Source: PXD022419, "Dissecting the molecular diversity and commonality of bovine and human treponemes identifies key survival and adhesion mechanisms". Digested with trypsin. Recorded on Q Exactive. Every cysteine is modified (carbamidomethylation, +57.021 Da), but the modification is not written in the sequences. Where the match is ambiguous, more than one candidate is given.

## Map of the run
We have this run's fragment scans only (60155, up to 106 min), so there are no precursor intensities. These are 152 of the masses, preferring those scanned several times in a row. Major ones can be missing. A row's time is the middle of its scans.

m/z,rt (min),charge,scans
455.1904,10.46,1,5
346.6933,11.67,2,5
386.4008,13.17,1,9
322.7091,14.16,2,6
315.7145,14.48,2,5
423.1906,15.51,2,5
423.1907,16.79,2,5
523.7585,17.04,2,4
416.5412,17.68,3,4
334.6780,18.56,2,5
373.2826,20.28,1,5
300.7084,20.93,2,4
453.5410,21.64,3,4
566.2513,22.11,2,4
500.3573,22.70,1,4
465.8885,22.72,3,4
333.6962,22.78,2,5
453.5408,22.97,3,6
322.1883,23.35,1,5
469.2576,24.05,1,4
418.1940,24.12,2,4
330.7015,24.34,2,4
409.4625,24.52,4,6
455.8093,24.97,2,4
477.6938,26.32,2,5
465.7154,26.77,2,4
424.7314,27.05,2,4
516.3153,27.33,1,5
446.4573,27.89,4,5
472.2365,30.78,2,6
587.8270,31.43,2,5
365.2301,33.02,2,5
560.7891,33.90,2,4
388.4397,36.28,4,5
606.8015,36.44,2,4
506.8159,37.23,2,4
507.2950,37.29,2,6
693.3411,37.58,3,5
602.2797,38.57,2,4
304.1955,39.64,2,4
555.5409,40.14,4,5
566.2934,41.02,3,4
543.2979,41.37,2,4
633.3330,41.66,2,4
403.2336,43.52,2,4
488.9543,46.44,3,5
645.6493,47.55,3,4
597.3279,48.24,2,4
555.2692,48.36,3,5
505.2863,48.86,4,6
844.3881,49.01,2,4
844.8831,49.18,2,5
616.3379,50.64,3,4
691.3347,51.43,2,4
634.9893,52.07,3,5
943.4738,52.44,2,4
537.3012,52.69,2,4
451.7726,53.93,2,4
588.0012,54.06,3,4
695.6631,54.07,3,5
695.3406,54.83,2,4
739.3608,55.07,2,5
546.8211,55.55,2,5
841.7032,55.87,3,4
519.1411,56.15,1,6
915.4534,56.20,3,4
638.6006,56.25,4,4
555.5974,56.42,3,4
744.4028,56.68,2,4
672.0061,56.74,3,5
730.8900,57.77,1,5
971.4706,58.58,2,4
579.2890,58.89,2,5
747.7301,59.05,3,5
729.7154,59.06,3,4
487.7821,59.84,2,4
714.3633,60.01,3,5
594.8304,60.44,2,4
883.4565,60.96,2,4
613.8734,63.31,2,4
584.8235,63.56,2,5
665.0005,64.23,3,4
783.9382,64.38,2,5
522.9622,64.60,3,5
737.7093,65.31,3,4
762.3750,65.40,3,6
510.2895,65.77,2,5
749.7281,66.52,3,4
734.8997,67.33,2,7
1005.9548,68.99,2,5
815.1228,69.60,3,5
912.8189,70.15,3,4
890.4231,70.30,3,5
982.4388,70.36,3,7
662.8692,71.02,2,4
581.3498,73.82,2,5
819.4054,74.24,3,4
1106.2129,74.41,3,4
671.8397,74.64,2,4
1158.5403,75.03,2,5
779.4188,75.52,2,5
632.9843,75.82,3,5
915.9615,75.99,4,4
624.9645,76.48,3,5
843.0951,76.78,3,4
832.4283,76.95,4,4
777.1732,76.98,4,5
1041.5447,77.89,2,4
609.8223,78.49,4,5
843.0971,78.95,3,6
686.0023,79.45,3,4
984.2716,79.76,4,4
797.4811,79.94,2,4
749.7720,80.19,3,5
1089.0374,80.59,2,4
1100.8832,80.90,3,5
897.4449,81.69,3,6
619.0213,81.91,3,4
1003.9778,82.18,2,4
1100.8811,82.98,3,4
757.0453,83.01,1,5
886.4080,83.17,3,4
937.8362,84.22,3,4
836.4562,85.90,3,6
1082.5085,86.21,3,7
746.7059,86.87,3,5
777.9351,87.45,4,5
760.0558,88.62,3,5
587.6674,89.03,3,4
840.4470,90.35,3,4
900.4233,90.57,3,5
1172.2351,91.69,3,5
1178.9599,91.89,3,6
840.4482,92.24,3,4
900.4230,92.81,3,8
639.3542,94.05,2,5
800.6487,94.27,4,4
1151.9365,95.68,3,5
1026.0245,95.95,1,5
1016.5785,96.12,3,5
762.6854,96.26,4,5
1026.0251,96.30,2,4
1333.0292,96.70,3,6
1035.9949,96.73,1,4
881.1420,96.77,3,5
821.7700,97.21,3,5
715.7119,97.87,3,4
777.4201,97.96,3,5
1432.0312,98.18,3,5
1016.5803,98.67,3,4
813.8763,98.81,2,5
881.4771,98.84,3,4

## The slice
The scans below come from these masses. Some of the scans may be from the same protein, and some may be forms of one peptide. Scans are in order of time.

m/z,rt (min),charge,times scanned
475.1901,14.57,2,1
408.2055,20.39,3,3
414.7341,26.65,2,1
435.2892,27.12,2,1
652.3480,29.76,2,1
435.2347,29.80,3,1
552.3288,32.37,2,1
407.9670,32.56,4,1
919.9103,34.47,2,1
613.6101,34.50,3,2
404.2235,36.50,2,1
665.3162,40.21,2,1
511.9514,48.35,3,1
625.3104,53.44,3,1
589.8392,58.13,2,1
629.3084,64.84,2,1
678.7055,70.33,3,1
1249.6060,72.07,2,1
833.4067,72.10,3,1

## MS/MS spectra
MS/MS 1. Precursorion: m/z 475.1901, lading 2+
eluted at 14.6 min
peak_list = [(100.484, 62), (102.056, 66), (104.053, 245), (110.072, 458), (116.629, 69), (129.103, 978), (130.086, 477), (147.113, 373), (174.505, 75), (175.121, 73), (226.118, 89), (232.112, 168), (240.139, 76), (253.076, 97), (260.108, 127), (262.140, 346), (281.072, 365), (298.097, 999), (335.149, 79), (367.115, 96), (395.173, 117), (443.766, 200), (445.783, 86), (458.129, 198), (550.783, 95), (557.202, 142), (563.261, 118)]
Fragment matches:
* 147.113 = y1
* 262.140 = y2
* 395.173 = y6++
* 298.097 = b2
* 458.129 = b3
* 557.202 = b4
* 129.103 = y1-H2O
* 130.086 = y1-NH3
* 232.112 = int(CV-CO)
* 260.108 = int(CV)
* 104.053 = imm M
* 110.072 = imm H
Sequences that fit:
* CHCVMDK - very strong
Source protein: ABC transporter ATP-binding protein (FUT82_05580, A0AAE6ISN8, Treponema phagedenis)

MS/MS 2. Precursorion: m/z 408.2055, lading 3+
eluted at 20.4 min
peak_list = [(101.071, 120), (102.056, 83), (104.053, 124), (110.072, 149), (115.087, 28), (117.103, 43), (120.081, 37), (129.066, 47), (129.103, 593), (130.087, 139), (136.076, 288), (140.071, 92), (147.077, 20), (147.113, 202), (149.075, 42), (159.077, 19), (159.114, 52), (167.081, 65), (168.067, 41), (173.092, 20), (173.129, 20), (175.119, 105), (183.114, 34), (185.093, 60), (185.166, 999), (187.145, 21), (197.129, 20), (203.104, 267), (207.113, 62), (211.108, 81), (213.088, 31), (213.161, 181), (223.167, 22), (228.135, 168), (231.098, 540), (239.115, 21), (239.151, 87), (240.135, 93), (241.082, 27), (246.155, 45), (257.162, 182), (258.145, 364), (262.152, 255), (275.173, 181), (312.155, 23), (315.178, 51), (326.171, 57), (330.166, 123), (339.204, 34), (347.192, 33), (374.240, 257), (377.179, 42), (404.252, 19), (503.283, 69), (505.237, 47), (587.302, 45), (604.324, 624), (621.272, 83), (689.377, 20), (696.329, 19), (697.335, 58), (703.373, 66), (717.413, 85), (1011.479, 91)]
Fragment matches:
* 147.113 = y1
* 404.252 = y3
* 231.098 = b2
* 129.103 = y1-H2O
* 130.087 = y1-NH3
* 258.145 = y2-H2O
* 213.088 = b2-H2O
* 203.104 = a2
* 312.155 = int(ESL-H2O)
* 330.166 = int(ESL)
* 101.071 = imm Q
* 102.056 = imm E
* 104.053 = imm M
Sequences that fit:
* TEMQESLKEK - strong
Source protein: ATP-dependent protease ATPase subunit HslU (hslU, A0A0B7GV17, Treponema phagedenis)

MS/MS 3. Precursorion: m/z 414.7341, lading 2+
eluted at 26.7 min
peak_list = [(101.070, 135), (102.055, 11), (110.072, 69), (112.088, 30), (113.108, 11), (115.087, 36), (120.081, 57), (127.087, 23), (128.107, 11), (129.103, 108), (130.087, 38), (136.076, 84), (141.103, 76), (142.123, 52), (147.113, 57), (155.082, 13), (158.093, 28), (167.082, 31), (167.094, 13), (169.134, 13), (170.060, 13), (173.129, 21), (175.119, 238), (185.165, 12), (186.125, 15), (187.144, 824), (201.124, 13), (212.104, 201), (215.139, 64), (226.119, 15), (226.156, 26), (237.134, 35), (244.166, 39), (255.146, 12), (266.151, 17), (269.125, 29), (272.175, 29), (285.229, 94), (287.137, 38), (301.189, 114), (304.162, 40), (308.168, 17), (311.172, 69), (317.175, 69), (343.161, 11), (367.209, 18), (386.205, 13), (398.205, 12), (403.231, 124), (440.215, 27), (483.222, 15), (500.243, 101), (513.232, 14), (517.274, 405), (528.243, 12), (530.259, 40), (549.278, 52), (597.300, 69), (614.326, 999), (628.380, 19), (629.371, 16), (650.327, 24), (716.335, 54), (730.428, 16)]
Fragment matches:
* 175.119 = y1
* 304.162 = y2
* 403.231 = y3
* 517.274 = y4
* 614.326 = y5
* 215.139 = b2
* 158.093 = y1-NH3
* 287.137 = y2-NH3
* 386.205 = y3-NH3
* 500.243 = y4-NH3
* 597.300 = y5-NH3
* 187.144 = a2
* 212.104 = int(PN)
* 311.172 = int(PNV)
* 343.161 = int(NVE)
* 440.215 = int(PNVE)
* 102.055 = imm E
* 112.088 = imm R-NH3
Sequences that fit:
* TLPNVER - very strong
Source protein: Pyruvate formate-lyase-activating enzyme (pflA, A0A0B7GWK3, Treponema phagedenis)

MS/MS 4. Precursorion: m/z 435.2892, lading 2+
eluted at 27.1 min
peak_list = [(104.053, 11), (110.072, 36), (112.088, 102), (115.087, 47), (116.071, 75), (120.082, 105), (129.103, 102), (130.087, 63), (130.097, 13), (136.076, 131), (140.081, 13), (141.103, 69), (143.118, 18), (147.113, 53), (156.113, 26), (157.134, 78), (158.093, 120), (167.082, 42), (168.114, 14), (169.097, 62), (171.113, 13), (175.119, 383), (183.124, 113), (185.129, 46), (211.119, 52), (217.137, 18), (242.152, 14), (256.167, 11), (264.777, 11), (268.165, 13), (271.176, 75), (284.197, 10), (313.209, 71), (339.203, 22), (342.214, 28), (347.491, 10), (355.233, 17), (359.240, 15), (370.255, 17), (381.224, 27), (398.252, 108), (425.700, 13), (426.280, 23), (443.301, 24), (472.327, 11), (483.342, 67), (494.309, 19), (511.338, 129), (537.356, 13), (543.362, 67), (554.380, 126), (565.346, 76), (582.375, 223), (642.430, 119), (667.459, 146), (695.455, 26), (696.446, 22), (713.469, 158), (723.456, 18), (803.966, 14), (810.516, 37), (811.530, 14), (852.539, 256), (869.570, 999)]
Fragment matches:
* 175.119 = y1
* 359.240 = y3
* 472.327 = y4
* 543.362 = y5
* 642.430 = y6
* 713.469 = y7
* 398.252 = b4
* 511.338 = b5
* 582.375 = b6
* 695.455 = b7
* 158.093 = y1-NH3
* 271.176 = y2-NH3
* 342.214 = y3-NH3
* 313.209 = y6-NH3++
* 696.446 = y7-NH3
* 211.119 = b2-NH3
* 381.224 = b4-NH3
* 494.309 = b5-NH3
* 565.346 = b6-NH3
* 370.255 = a4
* 483.342 = a5
* 554.380 = a6
* 667.459 = a7
* 426.280 = precursor-H2O++
* 869.570 = precursor
* 242.152 = int(AVA)
* 256.167 = int(AIA)
* 284.197 = int(VAI)
* 355.233 = int(AVAI)
* 112.088 = imm R-NH3
Sequences that fit:
* RAVAIALR - very strong
Source protein: ATP-dependent protease ATPase subunit HslU (hslU, A0A0B7GV17, Treponema phagedenis)

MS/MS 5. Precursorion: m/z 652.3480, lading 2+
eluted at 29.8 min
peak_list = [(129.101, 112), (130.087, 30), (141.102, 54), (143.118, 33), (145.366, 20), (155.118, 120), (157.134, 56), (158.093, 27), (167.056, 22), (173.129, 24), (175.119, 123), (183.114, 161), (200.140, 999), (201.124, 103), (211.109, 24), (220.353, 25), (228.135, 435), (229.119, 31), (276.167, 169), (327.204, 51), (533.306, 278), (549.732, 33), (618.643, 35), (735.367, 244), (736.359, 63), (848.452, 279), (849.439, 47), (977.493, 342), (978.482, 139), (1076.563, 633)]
Fragment matches:
* 175.119 = y1
* 276.167 = y2
* 533.306 = y4
* 735.367 = y6
* 848.452 = y7
* 977.493 = y8
* 1076.563 = y9
* 228.135 = b2
* 327.204 = b3
* 158.093 = y1-NH3
* 211.109 = b2-NH3
* 200.140 = a2
* 173.129 = int(LS-CO)
* 183.114 = int(LS-H2O)
* 201.124 = int(LS)
* 229.119 = int(VE)
Sequences that fit:
* NIVELSDKETR - very strong
Source protein: ABC transporter ATP-binding protein (FUT82_05580, A0AAE6ISN8, Treponema phagedenis)

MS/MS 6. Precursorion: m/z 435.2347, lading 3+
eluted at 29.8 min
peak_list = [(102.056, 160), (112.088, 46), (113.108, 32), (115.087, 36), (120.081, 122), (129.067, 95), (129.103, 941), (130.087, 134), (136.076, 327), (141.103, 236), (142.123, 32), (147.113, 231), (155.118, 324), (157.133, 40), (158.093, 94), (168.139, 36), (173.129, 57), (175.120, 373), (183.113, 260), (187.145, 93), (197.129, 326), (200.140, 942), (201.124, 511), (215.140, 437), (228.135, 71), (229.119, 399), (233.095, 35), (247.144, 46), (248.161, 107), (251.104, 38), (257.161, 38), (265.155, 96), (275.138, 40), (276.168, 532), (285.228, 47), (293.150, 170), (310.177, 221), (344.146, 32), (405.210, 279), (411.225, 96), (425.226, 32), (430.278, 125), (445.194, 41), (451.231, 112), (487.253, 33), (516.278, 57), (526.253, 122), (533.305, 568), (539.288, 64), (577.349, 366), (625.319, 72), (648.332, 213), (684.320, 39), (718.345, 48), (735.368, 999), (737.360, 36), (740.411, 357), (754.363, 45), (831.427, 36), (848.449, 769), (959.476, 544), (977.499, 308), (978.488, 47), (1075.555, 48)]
Same neutral mass as scan 5, in a different charge state and at about the same time. Shared peaks include that scan's b2, y1, y2, y4, y6, y7 and y8.
Fragment matches:
* 175.120 = y1
* 276.168 = y2
* 405.210 = y3
* 533.305 = y4
* 648.332 = y5
* 735.368 = y6
* 848.449 = y7
* 977.499 = y8
* 228.135 = b2
* 158.093 = y1-NH3
* 516.278 = y4-NH3
* 718.345 = y6-NH3
* 831.427 = y7-NH3
* 959.476 = y8-H2O
* 310.177 = b3-NH3
* 754.363 = b7-NH3
* 200.140 = a2
* 173.129 = int(LS-CO)
* 183.113 = int(LS-H2O)
* 201.124 = int(LS)
* 229.119 = int(VE)
* 445.194 = int(ELSD)
* 102.056 = imm E
* 112.088 = imm R-NH3
Sequences that fit:
* NIVELSDKETR - very strong
Source protein: ABC transporter ATP-binding protein (FUT82_05580, A0AAE6ISN8, Treponema phagedenis)

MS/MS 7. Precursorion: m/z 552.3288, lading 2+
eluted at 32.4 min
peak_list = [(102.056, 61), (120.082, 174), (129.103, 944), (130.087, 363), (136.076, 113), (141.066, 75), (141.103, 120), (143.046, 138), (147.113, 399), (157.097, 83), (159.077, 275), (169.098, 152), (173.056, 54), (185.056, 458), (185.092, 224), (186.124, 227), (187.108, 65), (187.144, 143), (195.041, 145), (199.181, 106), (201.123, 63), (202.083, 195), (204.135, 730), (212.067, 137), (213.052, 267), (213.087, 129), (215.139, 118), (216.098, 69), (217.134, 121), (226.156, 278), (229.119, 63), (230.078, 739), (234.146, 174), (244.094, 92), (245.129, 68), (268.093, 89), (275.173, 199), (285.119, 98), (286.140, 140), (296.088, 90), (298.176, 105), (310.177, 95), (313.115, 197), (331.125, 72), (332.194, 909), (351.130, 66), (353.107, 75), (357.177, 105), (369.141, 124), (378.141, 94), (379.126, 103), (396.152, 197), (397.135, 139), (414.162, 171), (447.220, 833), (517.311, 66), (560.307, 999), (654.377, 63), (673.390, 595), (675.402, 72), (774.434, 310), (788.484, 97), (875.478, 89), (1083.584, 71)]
Fragment matches:
* 147.113 = y1
* 675.402 = y6
* 788.484 = y7
* 169.098 = b2
* 129.103 = y1-H2O
* 130.087 = y1-NH3
* 141.103 = a2
* 102.056 = imm E
* 120.082 = imm F
Sequences that fit:
* APFLKVEATK - moderate
* APFIKVEATK - very weak
Source protein: ATP-dependent protease ATPase subunit HslU (hslU, A0A0B7GV17, Treponema phagedenis)
Probably co-isolated: DNTTIIDGAGK (2+, m/z 552.78): y2 204.135, b2 230.078, y3 275.173, b3 331.125, y4 332.194, y5 447.220, y6 560.307, y7 673.390, y8 774.434, y9 875.478

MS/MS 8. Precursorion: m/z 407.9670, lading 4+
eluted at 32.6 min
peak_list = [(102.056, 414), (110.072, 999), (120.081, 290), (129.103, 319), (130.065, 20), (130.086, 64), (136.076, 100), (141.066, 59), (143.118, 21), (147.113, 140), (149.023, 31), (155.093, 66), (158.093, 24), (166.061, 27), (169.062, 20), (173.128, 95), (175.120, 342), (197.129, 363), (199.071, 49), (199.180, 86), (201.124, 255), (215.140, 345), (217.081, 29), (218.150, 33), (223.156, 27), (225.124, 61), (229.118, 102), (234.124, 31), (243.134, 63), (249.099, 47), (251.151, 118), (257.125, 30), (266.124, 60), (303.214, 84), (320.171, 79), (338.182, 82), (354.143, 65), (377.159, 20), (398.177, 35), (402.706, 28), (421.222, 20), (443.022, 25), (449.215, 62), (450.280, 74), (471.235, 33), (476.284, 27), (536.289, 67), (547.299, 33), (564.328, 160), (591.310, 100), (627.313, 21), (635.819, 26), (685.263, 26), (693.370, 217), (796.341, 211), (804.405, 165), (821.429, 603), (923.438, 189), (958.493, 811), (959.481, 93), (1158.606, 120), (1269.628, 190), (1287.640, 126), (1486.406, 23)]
Fragment matches:
* 175.120 = y1
* 303.214 = y2
* 450.280 = y3
* 564.328 = y4
* 693.370 = y5
* 821.429 = y6
* 958.493 = y7
* 320.171 = y7+++
* 536.289 = y8++
* 1158.606 = y9
* 1287.640 = y10
* 229.118 = b2
* 158.093 = y1-NH3
* 547.299 = y4-NH3
* 338.182 = y5-H2O++
* 804.405 = y6-NH3
* 402.706 = y6-NH3++
* 471.235 = y7-NH3++
* 1269.628 = y10-H2O
* 635.819 = y10-NH3++
* 201.124 = a2
* 199.071 = int(ES-H2O)
* 215.140 = int(EL-CO)
* 217.081 = int(ES)
* 223.156 = int(LH-CO)
* 225.124 = int(EL-H2O)
* 243.134 = int(EL)
* 251.151 = int(LH)
* 266.124 = int(HQ)
* 102.056 = imm E
* 110.072 = imm H
* 120.081 = imm F
Sequences that fit:
* VELESLHQENFKR - very strong
Source protein: ATP-dependent protease ATPase subunit HslU (hslU, A0A0B7GV17, Treponema phagedenis)

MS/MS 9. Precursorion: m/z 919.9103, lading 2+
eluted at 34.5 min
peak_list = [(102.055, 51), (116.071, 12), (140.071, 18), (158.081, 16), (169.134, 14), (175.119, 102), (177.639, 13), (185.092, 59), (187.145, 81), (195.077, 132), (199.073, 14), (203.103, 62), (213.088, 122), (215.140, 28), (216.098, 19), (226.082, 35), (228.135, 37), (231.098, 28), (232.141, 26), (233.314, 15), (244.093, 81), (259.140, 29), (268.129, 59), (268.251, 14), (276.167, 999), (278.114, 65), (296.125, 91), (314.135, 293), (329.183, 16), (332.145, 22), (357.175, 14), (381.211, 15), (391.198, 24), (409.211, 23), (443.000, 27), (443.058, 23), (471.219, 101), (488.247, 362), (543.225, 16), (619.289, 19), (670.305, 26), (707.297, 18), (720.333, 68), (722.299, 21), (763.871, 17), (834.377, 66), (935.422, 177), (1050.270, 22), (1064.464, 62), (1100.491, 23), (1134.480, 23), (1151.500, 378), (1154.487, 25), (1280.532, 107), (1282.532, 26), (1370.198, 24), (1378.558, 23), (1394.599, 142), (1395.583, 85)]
Fragment matches:
* 175.119 = y1
* 276.167 = y2
* 391.198 = y3
* 488.247 = y4
* 619.289 = y5
* 720.333 = y6
* 834.377 = y7
* 935.422 = y8
* 1064.464 = y9
* 1151.500 = y10
* 1280.532 = y11
* 1394.599 = y12
* 231.098 = b2
* 332.145 = b3
* 259.140 = y2-NH3
* 471.219 = y4-NH3
* 1134.480 = y10-NH3
* 213.088 = b2-H2O
* 314.135 = b3-H2O
* 670.305 = b6-H2O
* 102.055 = a1
* 203.103 = a2
* 187.145 = int(TL-CO)
* 215.140 = int(TL)
* 216.098 = int(TN)
* 226.082 = int(NE-H2O)
* 228.135 = int(LN)
* 244.093 = int(NE)
* 329.183 = int(TLN)
* 357.175 = int(LNE)
Sequences that fit:
* ETTLNESETNTMPDTR - very strong
Source protein: a variant or close relative of ATP-dependent protease ATPase subunit HslU (hslU, A0A0B7GV17, Treponema phagedenis)

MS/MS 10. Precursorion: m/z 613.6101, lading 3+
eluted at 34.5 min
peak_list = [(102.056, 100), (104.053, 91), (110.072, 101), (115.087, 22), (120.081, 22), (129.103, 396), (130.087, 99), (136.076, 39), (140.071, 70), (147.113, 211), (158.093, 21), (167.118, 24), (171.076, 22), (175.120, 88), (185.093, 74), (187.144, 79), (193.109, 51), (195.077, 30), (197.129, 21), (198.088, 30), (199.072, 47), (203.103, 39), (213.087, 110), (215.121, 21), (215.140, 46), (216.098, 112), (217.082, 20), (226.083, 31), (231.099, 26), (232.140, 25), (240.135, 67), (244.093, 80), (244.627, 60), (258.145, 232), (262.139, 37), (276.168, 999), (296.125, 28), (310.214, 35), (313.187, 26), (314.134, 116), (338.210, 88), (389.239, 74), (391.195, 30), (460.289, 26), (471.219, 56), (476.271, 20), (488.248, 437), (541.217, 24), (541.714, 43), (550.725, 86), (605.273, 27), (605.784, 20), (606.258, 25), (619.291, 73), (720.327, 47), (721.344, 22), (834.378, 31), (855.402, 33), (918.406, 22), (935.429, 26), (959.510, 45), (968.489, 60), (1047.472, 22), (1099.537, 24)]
Same neutral mass as scan 9, at another charge and at about the same time. The peaks in common include scan 9's b2, y1, y2, y3, y4, y5, y7 and y8.
Fragment matches:
* 175.120 = y1
* 276.168 = y2
* 391.195 = y3
* 488.248 = y4
* 244.627 = y4++
* 619.291 = y5
* 834.378 = y7
* 935.429 = y8
* 231.099 = b2
* 158.093 = y1-NH3
* 471.219 = y4-NH3
* 918.406 = y8-NH3
* 213.087 = b2-H2O
* 314.134 = b3-H2O
* 102.056 = a1
* 203.103 = a2
* 187.144 = int(TL-CO)
* 197.129 = int(TL-H2O)
* 198.088 = int(TN-H2O)
* 199.072 = int(ES-H2O)
* 215.140 = int(TL)
* 216.098 = int(TN)
* 217.082 = int(ES)
* 226.083 = int(NE-H2O)
* 244.093 = int(NE)
* 104.053 = imm M
Sequences that fit:
* ETTLNESETNTMPDTR - very strong
Source protein: a variant or close relative of ATP-dependent protease ATPase subunit HslU (hslU, A0A0B7GV17, Treponema phagedenis)

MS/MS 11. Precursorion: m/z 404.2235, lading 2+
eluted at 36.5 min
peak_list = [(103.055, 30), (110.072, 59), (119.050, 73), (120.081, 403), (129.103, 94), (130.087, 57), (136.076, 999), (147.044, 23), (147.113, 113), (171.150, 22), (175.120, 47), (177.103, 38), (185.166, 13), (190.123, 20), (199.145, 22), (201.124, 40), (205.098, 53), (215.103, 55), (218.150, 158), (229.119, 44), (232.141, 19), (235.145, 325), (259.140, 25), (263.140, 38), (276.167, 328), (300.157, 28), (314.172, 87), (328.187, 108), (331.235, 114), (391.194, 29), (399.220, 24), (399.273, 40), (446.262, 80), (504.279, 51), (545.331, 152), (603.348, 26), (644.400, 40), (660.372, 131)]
Fragment matches:
* 175.120 = y1
* 276.167 = y2
* 391.194 = y3
* 504.279 = y4
* 603.348 = y5
* 660.372 = y6
* 205.098 = b2
* 259.140 = y2-NH3
* 177.103 = a2
* 328.187 = int(VID)
* 120.081 = imm F
Sequences that fit:
* FGVIDTR - very strong
Source protein: ATP-dependent protease ATPase subunit HslU (hslU, A0A0B7GV17, Treponema phagedenis)
Probably co-isolated: YVVDLAK (2+, m/z 404.24): y1 147.113, y2 218.150, b2 263.140, y3 331.235, y4 446.262, y5 545.331, y6 644.400

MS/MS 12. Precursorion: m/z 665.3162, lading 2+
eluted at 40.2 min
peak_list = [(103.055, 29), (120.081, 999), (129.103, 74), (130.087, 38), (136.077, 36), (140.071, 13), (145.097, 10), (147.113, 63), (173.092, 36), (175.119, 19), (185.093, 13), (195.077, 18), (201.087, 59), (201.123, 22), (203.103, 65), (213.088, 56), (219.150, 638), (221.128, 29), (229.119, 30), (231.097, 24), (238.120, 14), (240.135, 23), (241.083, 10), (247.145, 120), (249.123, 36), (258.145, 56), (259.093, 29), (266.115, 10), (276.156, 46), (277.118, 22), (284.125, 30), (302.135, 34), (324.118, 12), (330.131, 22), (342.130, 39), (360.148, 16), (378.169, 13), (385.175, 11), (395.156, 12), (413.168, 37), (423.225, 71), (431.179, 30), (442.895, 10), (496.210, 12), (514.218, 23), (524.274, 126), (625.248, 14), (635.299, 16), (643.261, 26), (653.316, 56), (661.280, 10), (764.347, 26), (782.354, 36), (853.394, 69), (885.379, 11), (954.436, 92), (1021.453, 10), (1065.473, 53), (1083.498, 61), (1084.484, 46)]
Fragment matches:
* 147.113 = y1
* 276.156 = y2
* 423.225 = y3
* 524.274 = y4
* 653.316 = y5
* 782.354 = y6
* 853.394 = y7
* 954.436 = y8
* 1083.498 = y9
* 247.145 = b2
* 129.103 = y1-H2O
* 130.087 = y1-NH3
* 258.145 = y2-H2O
* 635.299 = y5-H2O
* 764.347 = y6-H2O
* 1065.473 = y9-H2O
* 219.150 = a2
* 145.097 = int(TA-CO)
* 173.092 = int(TA)
* 201.087 = int(AE)
* 201.123 = int(VE-CO)
* 203.103 = int(ET-CO)
* 213.088 = int(ET-H2O)
* 221.128 = int(TF-CO)
* 229.119 = int(VE)
* 231.097 = int(ET)
* 241.083 = int(EE-H2O)
* 249.123 = int(TF)
* 259.093 = int(EE)
* 277.118 = int(FE)
* 284.125 = int(ETA-H2O)
* 302.135 = int(ETA)
* 330.131 = int(AEE)
* 378.169 = int(ETF)
* 431.179 = int(ETAE)
* 120.081 = imm F
Sequences that fit:
* FVETAEETFEK - very strong
Source protein: Pyruvate formate-lyase-activating enzyme (pflA, A0A0B7GWK3, Treponema phagedenis)

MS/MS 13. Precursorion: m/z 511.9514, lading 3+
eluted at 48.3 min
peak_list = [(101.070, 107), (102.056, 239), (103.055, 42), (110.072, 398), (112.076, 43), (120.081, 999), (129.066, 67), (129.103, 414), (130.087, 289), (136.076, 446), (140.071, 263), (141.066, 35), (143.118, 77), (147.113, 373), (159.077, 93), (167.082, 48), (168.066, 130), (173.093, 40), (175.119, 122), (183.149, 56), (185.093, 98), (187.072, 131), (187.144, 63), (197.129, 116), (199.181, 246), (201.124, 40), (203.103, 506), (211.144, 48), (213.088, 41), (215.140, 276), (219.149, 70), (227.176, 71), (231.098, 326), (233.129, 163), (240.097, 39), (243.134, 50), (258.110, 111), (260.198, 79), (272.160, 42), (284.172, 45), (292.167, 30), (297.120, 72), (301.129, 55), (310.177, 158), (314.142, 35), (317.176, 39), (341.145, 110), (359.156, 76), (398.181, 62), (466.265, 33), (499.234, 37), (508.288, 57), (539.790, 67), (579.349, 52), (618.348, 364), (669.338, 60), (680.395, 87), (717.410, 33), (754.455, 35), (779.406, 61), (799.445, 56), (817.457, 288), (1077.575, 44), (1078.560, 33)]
Fragment matches:
* 147.113 = y1
* 310.177 = y2
* 466.265 = y4
* 579.349 = y5
* 680.395 = y6
* 817.457 = y7
* 1077.575 = y9
* 231.098 = b2
* 129.103 = y1-H2O
* 130.087 = y1-NH3
* 292.167 = y2-H2O
* 799.445 = y7-H2O
* 213.088 = b2-H2O
* 203.103 = a2
* 272.160 = int(TLG)
* 398.181 = int(PYH)
* 499.234 = int(PYHT)
* 669.338 = int(PYHTLG)
* 102.056 = imm E
* 110.072 = imm H
* 136.076 = imm Y
Sequences that fit:
* TEILPYHTLGVYK - very strong
Source protein: Pyruvate formate-lyase-activating enzyme (pflA, A0A0B7GWK3, Treponema phagedenis)

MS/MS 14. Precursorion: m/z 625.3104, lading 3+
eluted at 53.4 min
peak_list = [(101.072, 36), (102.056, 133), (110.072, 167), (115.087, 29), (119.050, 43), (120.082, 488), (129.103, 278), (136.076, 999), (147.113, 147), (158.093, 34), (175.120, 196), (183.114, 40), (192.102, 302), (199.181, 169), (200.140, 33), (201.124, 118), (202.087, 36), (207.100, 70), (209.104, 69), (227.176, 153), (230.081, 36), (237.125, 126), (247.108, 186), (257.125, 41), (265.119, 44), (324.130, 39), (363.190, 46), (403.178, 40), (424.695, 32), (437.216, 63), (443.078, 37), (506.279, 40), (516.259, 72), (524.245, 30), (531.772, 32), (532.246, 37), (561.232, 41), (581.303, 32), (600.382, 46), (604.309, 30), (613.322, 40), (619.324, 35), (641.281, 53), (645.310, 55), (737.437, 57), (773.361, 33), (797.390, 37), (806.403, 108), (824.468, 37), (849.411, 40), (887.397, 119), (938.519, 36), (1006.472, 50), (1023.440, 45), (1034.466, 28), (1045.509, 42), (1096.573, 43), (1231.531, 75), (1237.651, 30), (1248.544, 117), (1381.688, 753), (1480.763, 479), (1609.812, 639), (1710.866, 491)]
Fragment matches:
* 175.120 = y1
* 506.279 = y4
* 849.411 = y7
* 531.772 = y9++
* 581.303 = y10++
* 1381.688 = y12
* 1480.763 = y13
* 1609.812 = y14
* 1710.866 = y15
* 265.119 = b2
* 158.093 = y1-NH3
* 1045.509 = y9-NH3
* 247.108 = b2-H2O
* 532.246 = b5-H2O
* 237.125 = a2
* 102.056 = imm E
* 136.076 = imm Y
Sequences that fit:
* YTEVGYVGRDVESMIR - very strong
Source protein: ATP-dependent protease ATPase subunit HslU (hslU, A0A0B7GV17, Treponema phagedenis)
Probably co-isolated: HADISSSGLDDTAKAADLLTTTYK (4+, m/z 624.32): y1 147.113, b2 209.104, b3 324.130, b4 437.216, b5 524.245, y5 613.322

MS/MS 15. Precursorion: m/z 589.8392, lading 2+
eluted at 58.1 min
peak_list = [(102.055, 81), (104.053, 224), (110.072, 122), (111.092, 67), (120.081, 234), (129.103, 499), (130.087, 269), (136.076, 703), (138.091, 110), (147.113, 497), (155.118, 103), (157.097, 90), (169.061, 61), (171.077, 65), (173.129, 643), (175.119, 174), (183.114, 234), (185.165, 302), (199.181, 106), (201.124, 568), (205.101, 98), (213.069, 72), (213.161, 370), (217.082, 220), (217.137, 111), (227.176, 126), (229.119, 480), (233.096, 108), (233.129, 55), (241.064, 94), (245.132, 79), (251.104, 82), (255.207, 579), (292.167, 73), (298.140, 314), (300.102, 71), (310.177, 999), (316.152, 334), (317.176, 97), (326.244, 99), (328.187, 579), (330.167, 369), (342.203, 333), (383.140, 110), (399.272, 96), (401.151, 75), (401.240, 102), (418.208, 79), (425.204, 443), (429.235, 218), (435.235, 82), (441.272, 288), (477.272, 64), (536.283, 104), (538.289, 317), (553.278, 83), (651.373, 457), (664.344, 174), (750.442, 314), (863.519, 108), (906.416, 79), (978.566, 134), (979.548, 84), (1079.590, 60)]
Fragment matches:
* 147.113 = y1
* 310.177 = y2
* 425.204 = y3
* 538.289 = y4
* 651.373 = y5
* 750.442 = y6
* 863.519 = y7
* 1079.590 = y9
* 201.124 = b2
* 316.152 = b3
* 429.235 = b4
* 129.103 = y1-H2O
* 130.087 = y1-NH3
* 292.167 = y2-H2O
* 183.114 = b2-H2O
* 298.140 = b3-H2O
* 173.129 = a2
* 401.240 = a4
* 185.165 = int(LV-CO)
* 199.181 = int(LL-CO)
* 213.161 = int(LV)
* 217.082 = int(TD)
* 227.176 = int(LL)
* 229.119 = int(DL)
* 326.244 = int(LVL)
* 328.187 = int(DLV)
* 330.167 = int(TDL)
* 342.203 = int(LLD)
* 441.272 = int(DLVL)
* 136.076 = imm Y
Sequences that fit:
* VTDLVLLDYK - very strong
Source protein: Pyruvate formate-lyase-activating enzyme (pflA, A0A0B7GWK3, Treponema phagedenis)

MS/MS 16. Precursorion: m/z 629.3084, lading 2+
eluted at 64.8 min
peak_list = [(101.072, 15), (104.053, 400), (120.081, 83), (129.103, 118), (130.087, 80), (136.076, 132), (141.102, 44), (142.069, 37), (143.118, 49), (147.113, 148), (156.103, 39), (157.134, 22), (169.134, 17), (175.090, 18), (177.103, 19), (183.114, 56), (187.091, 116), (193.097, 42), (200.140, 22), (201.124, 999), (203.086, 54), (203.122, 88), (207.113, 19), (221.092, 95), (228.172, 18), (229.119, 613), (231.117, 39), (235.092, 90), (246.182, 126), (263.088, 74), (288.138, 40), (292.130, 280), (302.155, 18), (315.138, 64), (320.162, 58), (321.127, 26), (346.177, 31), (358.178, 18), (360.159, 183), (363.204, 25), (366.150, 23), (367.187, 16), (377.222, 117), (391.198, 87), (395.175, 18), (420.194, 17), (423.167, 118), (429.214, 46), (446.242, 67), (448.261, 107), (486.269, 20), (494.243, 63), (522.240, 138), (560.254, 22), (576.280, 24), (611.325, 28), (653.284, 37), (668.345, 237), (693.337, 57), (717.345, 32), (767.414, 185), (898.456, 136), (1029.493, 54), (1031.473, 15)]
Fragment matches:
* 147.113 = y1
* 246.182 = y2
* 377.222 = y3
* 448.261 = y4
* 611.325 = y5
* 668.345 = y6
* 767.414 = y7
* 898.456 = y8
* 1029.493 = y9
* 229.119 = b2
* 360.159 = b3
* 129.103 = y1-H2O
* 130.087 = y1-NH3
* 228.172 = y2-H2O
* 201.124 = a2
* 175.090 = int(AM-CO)
* 193.097 = int(GY-CO)
* 203.086 = int(AM)
* 203.122 = int(MV-CO)
* 221.092 = int(GY)
* 231.117 = int(MV)
* 235.092 = int(MM-CO)
* 263.088 = int(MM)
* 288.138 = int(MVG)
* 292.130 = int(GYA)
* 302.155 = int(AMV)
* 320.162 = int(VGY)
* 366.150 = int(YAM)
* 391.198 = int(VGYA)
* 104.053 = imm M
* 136.076 = imm Y
Sequences that fit:
* DLMMVGYAMVK - very strong
Source protein: ATP-dependent protease ATPase subunit HslU (hslU, A0A0B7GV17, Treponema phagedenis)

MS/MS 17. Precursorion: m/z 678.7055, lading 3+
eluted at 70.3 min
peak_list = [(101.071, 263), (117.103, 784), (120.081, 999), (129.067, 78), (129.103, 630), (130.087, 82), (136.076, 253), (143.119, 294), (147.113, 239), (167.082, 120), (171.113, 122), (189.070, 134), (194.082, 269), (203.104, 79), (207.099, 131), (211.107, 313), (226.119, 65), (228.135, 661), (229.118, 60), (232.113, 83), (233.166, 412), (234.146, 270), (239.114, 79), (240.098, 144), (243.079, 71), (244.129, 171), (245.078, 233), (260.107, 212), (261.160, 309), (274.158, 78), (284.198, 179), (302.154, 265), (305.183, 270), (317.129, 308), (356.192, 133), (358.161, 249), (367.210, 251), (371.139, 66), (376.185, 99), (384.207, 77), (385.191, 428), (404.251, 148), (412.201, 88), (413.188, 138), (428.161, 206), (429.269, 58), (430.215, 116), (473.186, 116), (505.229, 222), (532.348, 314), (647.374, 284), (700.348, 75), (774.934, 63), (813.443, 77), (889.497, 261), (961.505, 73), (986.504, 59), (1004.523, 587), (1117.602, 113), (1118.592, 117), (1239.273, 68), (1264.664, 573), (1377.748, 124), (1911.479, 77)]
Fragment matches:
* 147.113 = y1
* 234.146 = y2
* 305.183 = y3
* 404.251 = y4
* 532.348 = y5
* 647.374 = y6
* 889.497 = y8
* 1004.523 = y9
* 1117.602 = y10
* 1264.664 = y11
* 1377.748 = y12
* 228.135 = b2
* 356.192 = b3
* 129.103 = y1-H2O
* 130.087 = y1-NH3
* 986.504 = y9-H2O
* 211.107 = b2-NH3
* 284.198 = int(GII)
* 302.154 = int(MGI)
* 317.129 = int(QMG)
* 358.161 = int(IDE)
* 376.185 = int(FID)
* 430.215 = int(QMGI)
* 473.186 = int(DEID)
* 505.229 = int(FIDE)
* 101.071 = imm Q
* 120.081 = imm F
Sequences that fit:
* VQQMGIIFIDEIDKVASK - very strong
Source protein: ATP-dependent protease ATPase subunit HslU (hslU, A0A0B7GV17, Treponema phagedenis)

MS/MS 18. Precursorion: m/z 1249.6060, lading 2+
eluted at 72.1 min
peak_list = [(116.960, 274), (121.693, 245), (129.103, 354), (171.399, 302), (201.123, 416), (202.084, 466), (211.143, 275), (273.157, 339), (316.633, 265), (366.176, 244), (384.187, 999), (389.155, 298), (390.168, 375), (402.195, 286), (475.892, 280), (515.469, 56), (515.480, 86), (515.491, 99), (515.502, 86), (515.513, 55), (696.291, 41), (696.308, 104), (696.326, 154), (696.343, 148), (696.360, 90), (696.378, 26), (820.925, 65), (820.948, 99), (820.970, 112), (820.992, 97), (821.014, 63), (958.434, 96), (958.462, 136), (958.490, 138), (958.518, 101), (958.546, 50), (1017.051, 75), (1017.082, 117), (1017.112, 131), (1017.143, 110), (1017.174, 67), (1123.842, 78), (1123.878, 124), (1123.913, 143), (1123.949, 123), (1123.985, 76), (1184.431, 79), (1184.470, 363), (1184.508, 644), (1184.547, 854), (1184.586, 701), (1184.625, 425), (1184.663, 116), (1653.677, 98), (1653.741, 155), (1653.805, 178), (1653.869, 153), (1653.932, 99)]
Fragment matches:
* 696.343 = y5
* 958.462 = y7
* 1184.547 = y9
* 1653.805 = y13
* 202.084 = b3
* 402.195 = b5
* 129.103 = y1-H2O
* 384.187 = b5-H2O
Sequences that fit:
* SGGVTVTGGEPLMQPEYVCELFK - strong
Source protein: Pyruvate formate-lyase-activating enzyme (pflA, A0A0B7GWK3, Treponema phagedenis)

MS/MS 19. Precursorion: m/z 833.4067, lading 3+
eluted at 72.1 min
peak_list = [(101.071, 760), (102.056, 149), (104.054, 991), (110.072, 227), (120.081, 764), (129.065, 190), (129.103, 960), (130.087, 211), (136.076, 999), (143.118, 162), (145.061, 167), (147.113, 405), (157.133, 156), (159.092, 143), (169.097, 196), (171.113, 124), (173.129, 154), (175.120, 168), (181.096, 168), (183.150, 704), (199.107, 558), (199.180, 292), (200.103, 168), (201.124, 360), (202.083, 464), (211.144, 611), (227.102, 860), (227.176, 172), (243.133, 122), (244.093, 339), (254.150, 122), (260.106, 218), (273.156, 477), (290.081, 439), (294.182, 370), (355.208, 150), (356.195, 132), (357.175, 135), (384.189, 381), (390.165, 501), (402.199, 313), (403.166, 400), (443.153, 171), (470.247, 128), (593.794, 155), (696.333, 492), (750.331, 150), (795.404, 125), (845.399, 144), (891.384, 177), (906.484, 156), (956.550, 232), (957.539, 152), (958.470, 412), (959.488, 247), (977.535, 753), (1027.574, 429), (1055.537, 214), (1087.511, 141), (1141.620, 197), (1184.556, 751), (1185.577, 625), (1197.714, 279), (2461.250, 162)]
Same neutral mass as scan 18, at another charge and at about the same time. Shared peaks include scan 18's b3, b5, y5, y7 and y9.
Fragment matches:
* 147.113 = y1
* 294.182 = y2
* 696.333 = y5
* 795.404 = y6
* 958.470 = y7
* 1087.511 = y8
* 1184.556 = y9
* 145.061 = b2
* 202.083 = b3
* 402.199 = b5
* 845.399 = b10
* 1055.537 = b12
* 129.103 = y1-H2O
* 130.087 = y1-NH3
* 384.189 = b5-H2O
* 244.093 = int(GGE)
* 390.165 = int(PEY)
* 403.166 = int(CEL)
* 101.071 = imm Q
* 102.056 = imm E
* 104.054 = imm M
* 120.081 = imm F
* 136.076 = imm Y
Sequences that fit:
* SGGVTVTGGEPLMQPEYVCELFK - very strong
Source protein: Pyruvate formate-lyase-activating enzyme (pflA, A0A0B7GWK3, Treponema phagedenis)

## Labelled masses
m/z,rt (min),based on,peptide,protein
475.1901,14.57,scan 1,CHCVMDK,ABC transporter ATP-binding protein (A0AAE6ISN8)
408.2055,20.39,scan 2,TEMQESLKEK,hslU
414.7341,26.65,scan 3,TLPNVER,pflA
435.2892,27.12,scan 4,RAVAIALR,hslU
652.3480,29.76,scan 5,NIVELSDKETR,ABC transporter ATP-binding protein (A0AAE6ISN8)
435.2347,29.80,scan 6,NIVELSDKETR,ABC transporter ATP-binding protein (A0AAE6ISN8)
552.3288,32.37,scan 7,APFLKVEATK (I or L uncertain),hslU
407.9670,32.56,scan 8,VELESLHQENFKR,hslU
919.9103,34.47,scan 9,ETTLNESETNTMPDTR,a variant or close relative of hslU
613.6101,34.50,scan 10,ETTLNESETNTMPDTR,a variant or close relative of hslU
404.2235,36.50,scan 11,FGVIDTR,hslU
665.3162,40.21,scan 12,FVETAEETFEK,pflA
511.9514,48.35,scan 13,TEILPYHTLGVYK,pflA
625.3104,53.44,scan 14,YTEVGYVGRDVESMIR,hslU
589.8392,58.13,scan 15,VTDLVLLDYK,pflA
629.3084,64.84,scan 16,DLMMVGYAMVK,hslU
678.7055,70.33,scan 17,VQQMGIIFIDEIDKVASK,hslU
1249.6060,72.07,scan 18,SGGVTVTGGEPLMQPEYVCELFK,pflA
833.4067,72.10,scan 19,SGGVTVTGGEPLMQPEYVCELFK,pflA

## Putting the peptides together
- Scans 1, 5 and 6: 2 peptides of ABC transporter ATP-binding protein (FUT82_05580, A0AAE6ISN8, Treponema phagedenis). These scans cover residues 81-91 and 298-304 of its 328 residues.
- Scans 2, 4, 7, 8, 9, 10, 11, 14, 16 and 17: 9 peptides of ATP-dependent protease ATPase subunit HslU (hslU, A0A0B7GV17, Treponema phagedenis) or of its close relatives.
- Scans 3, 12, 13, 15, 18 and 19: 5 peptides of Pyruvate formate-lyase-activating enzyme (pflA, A0A0B7GWK3, Treponema phagedenis). These scans cover residues 47-57, 67-89, 117-126 and 184-203 of its 239 residues.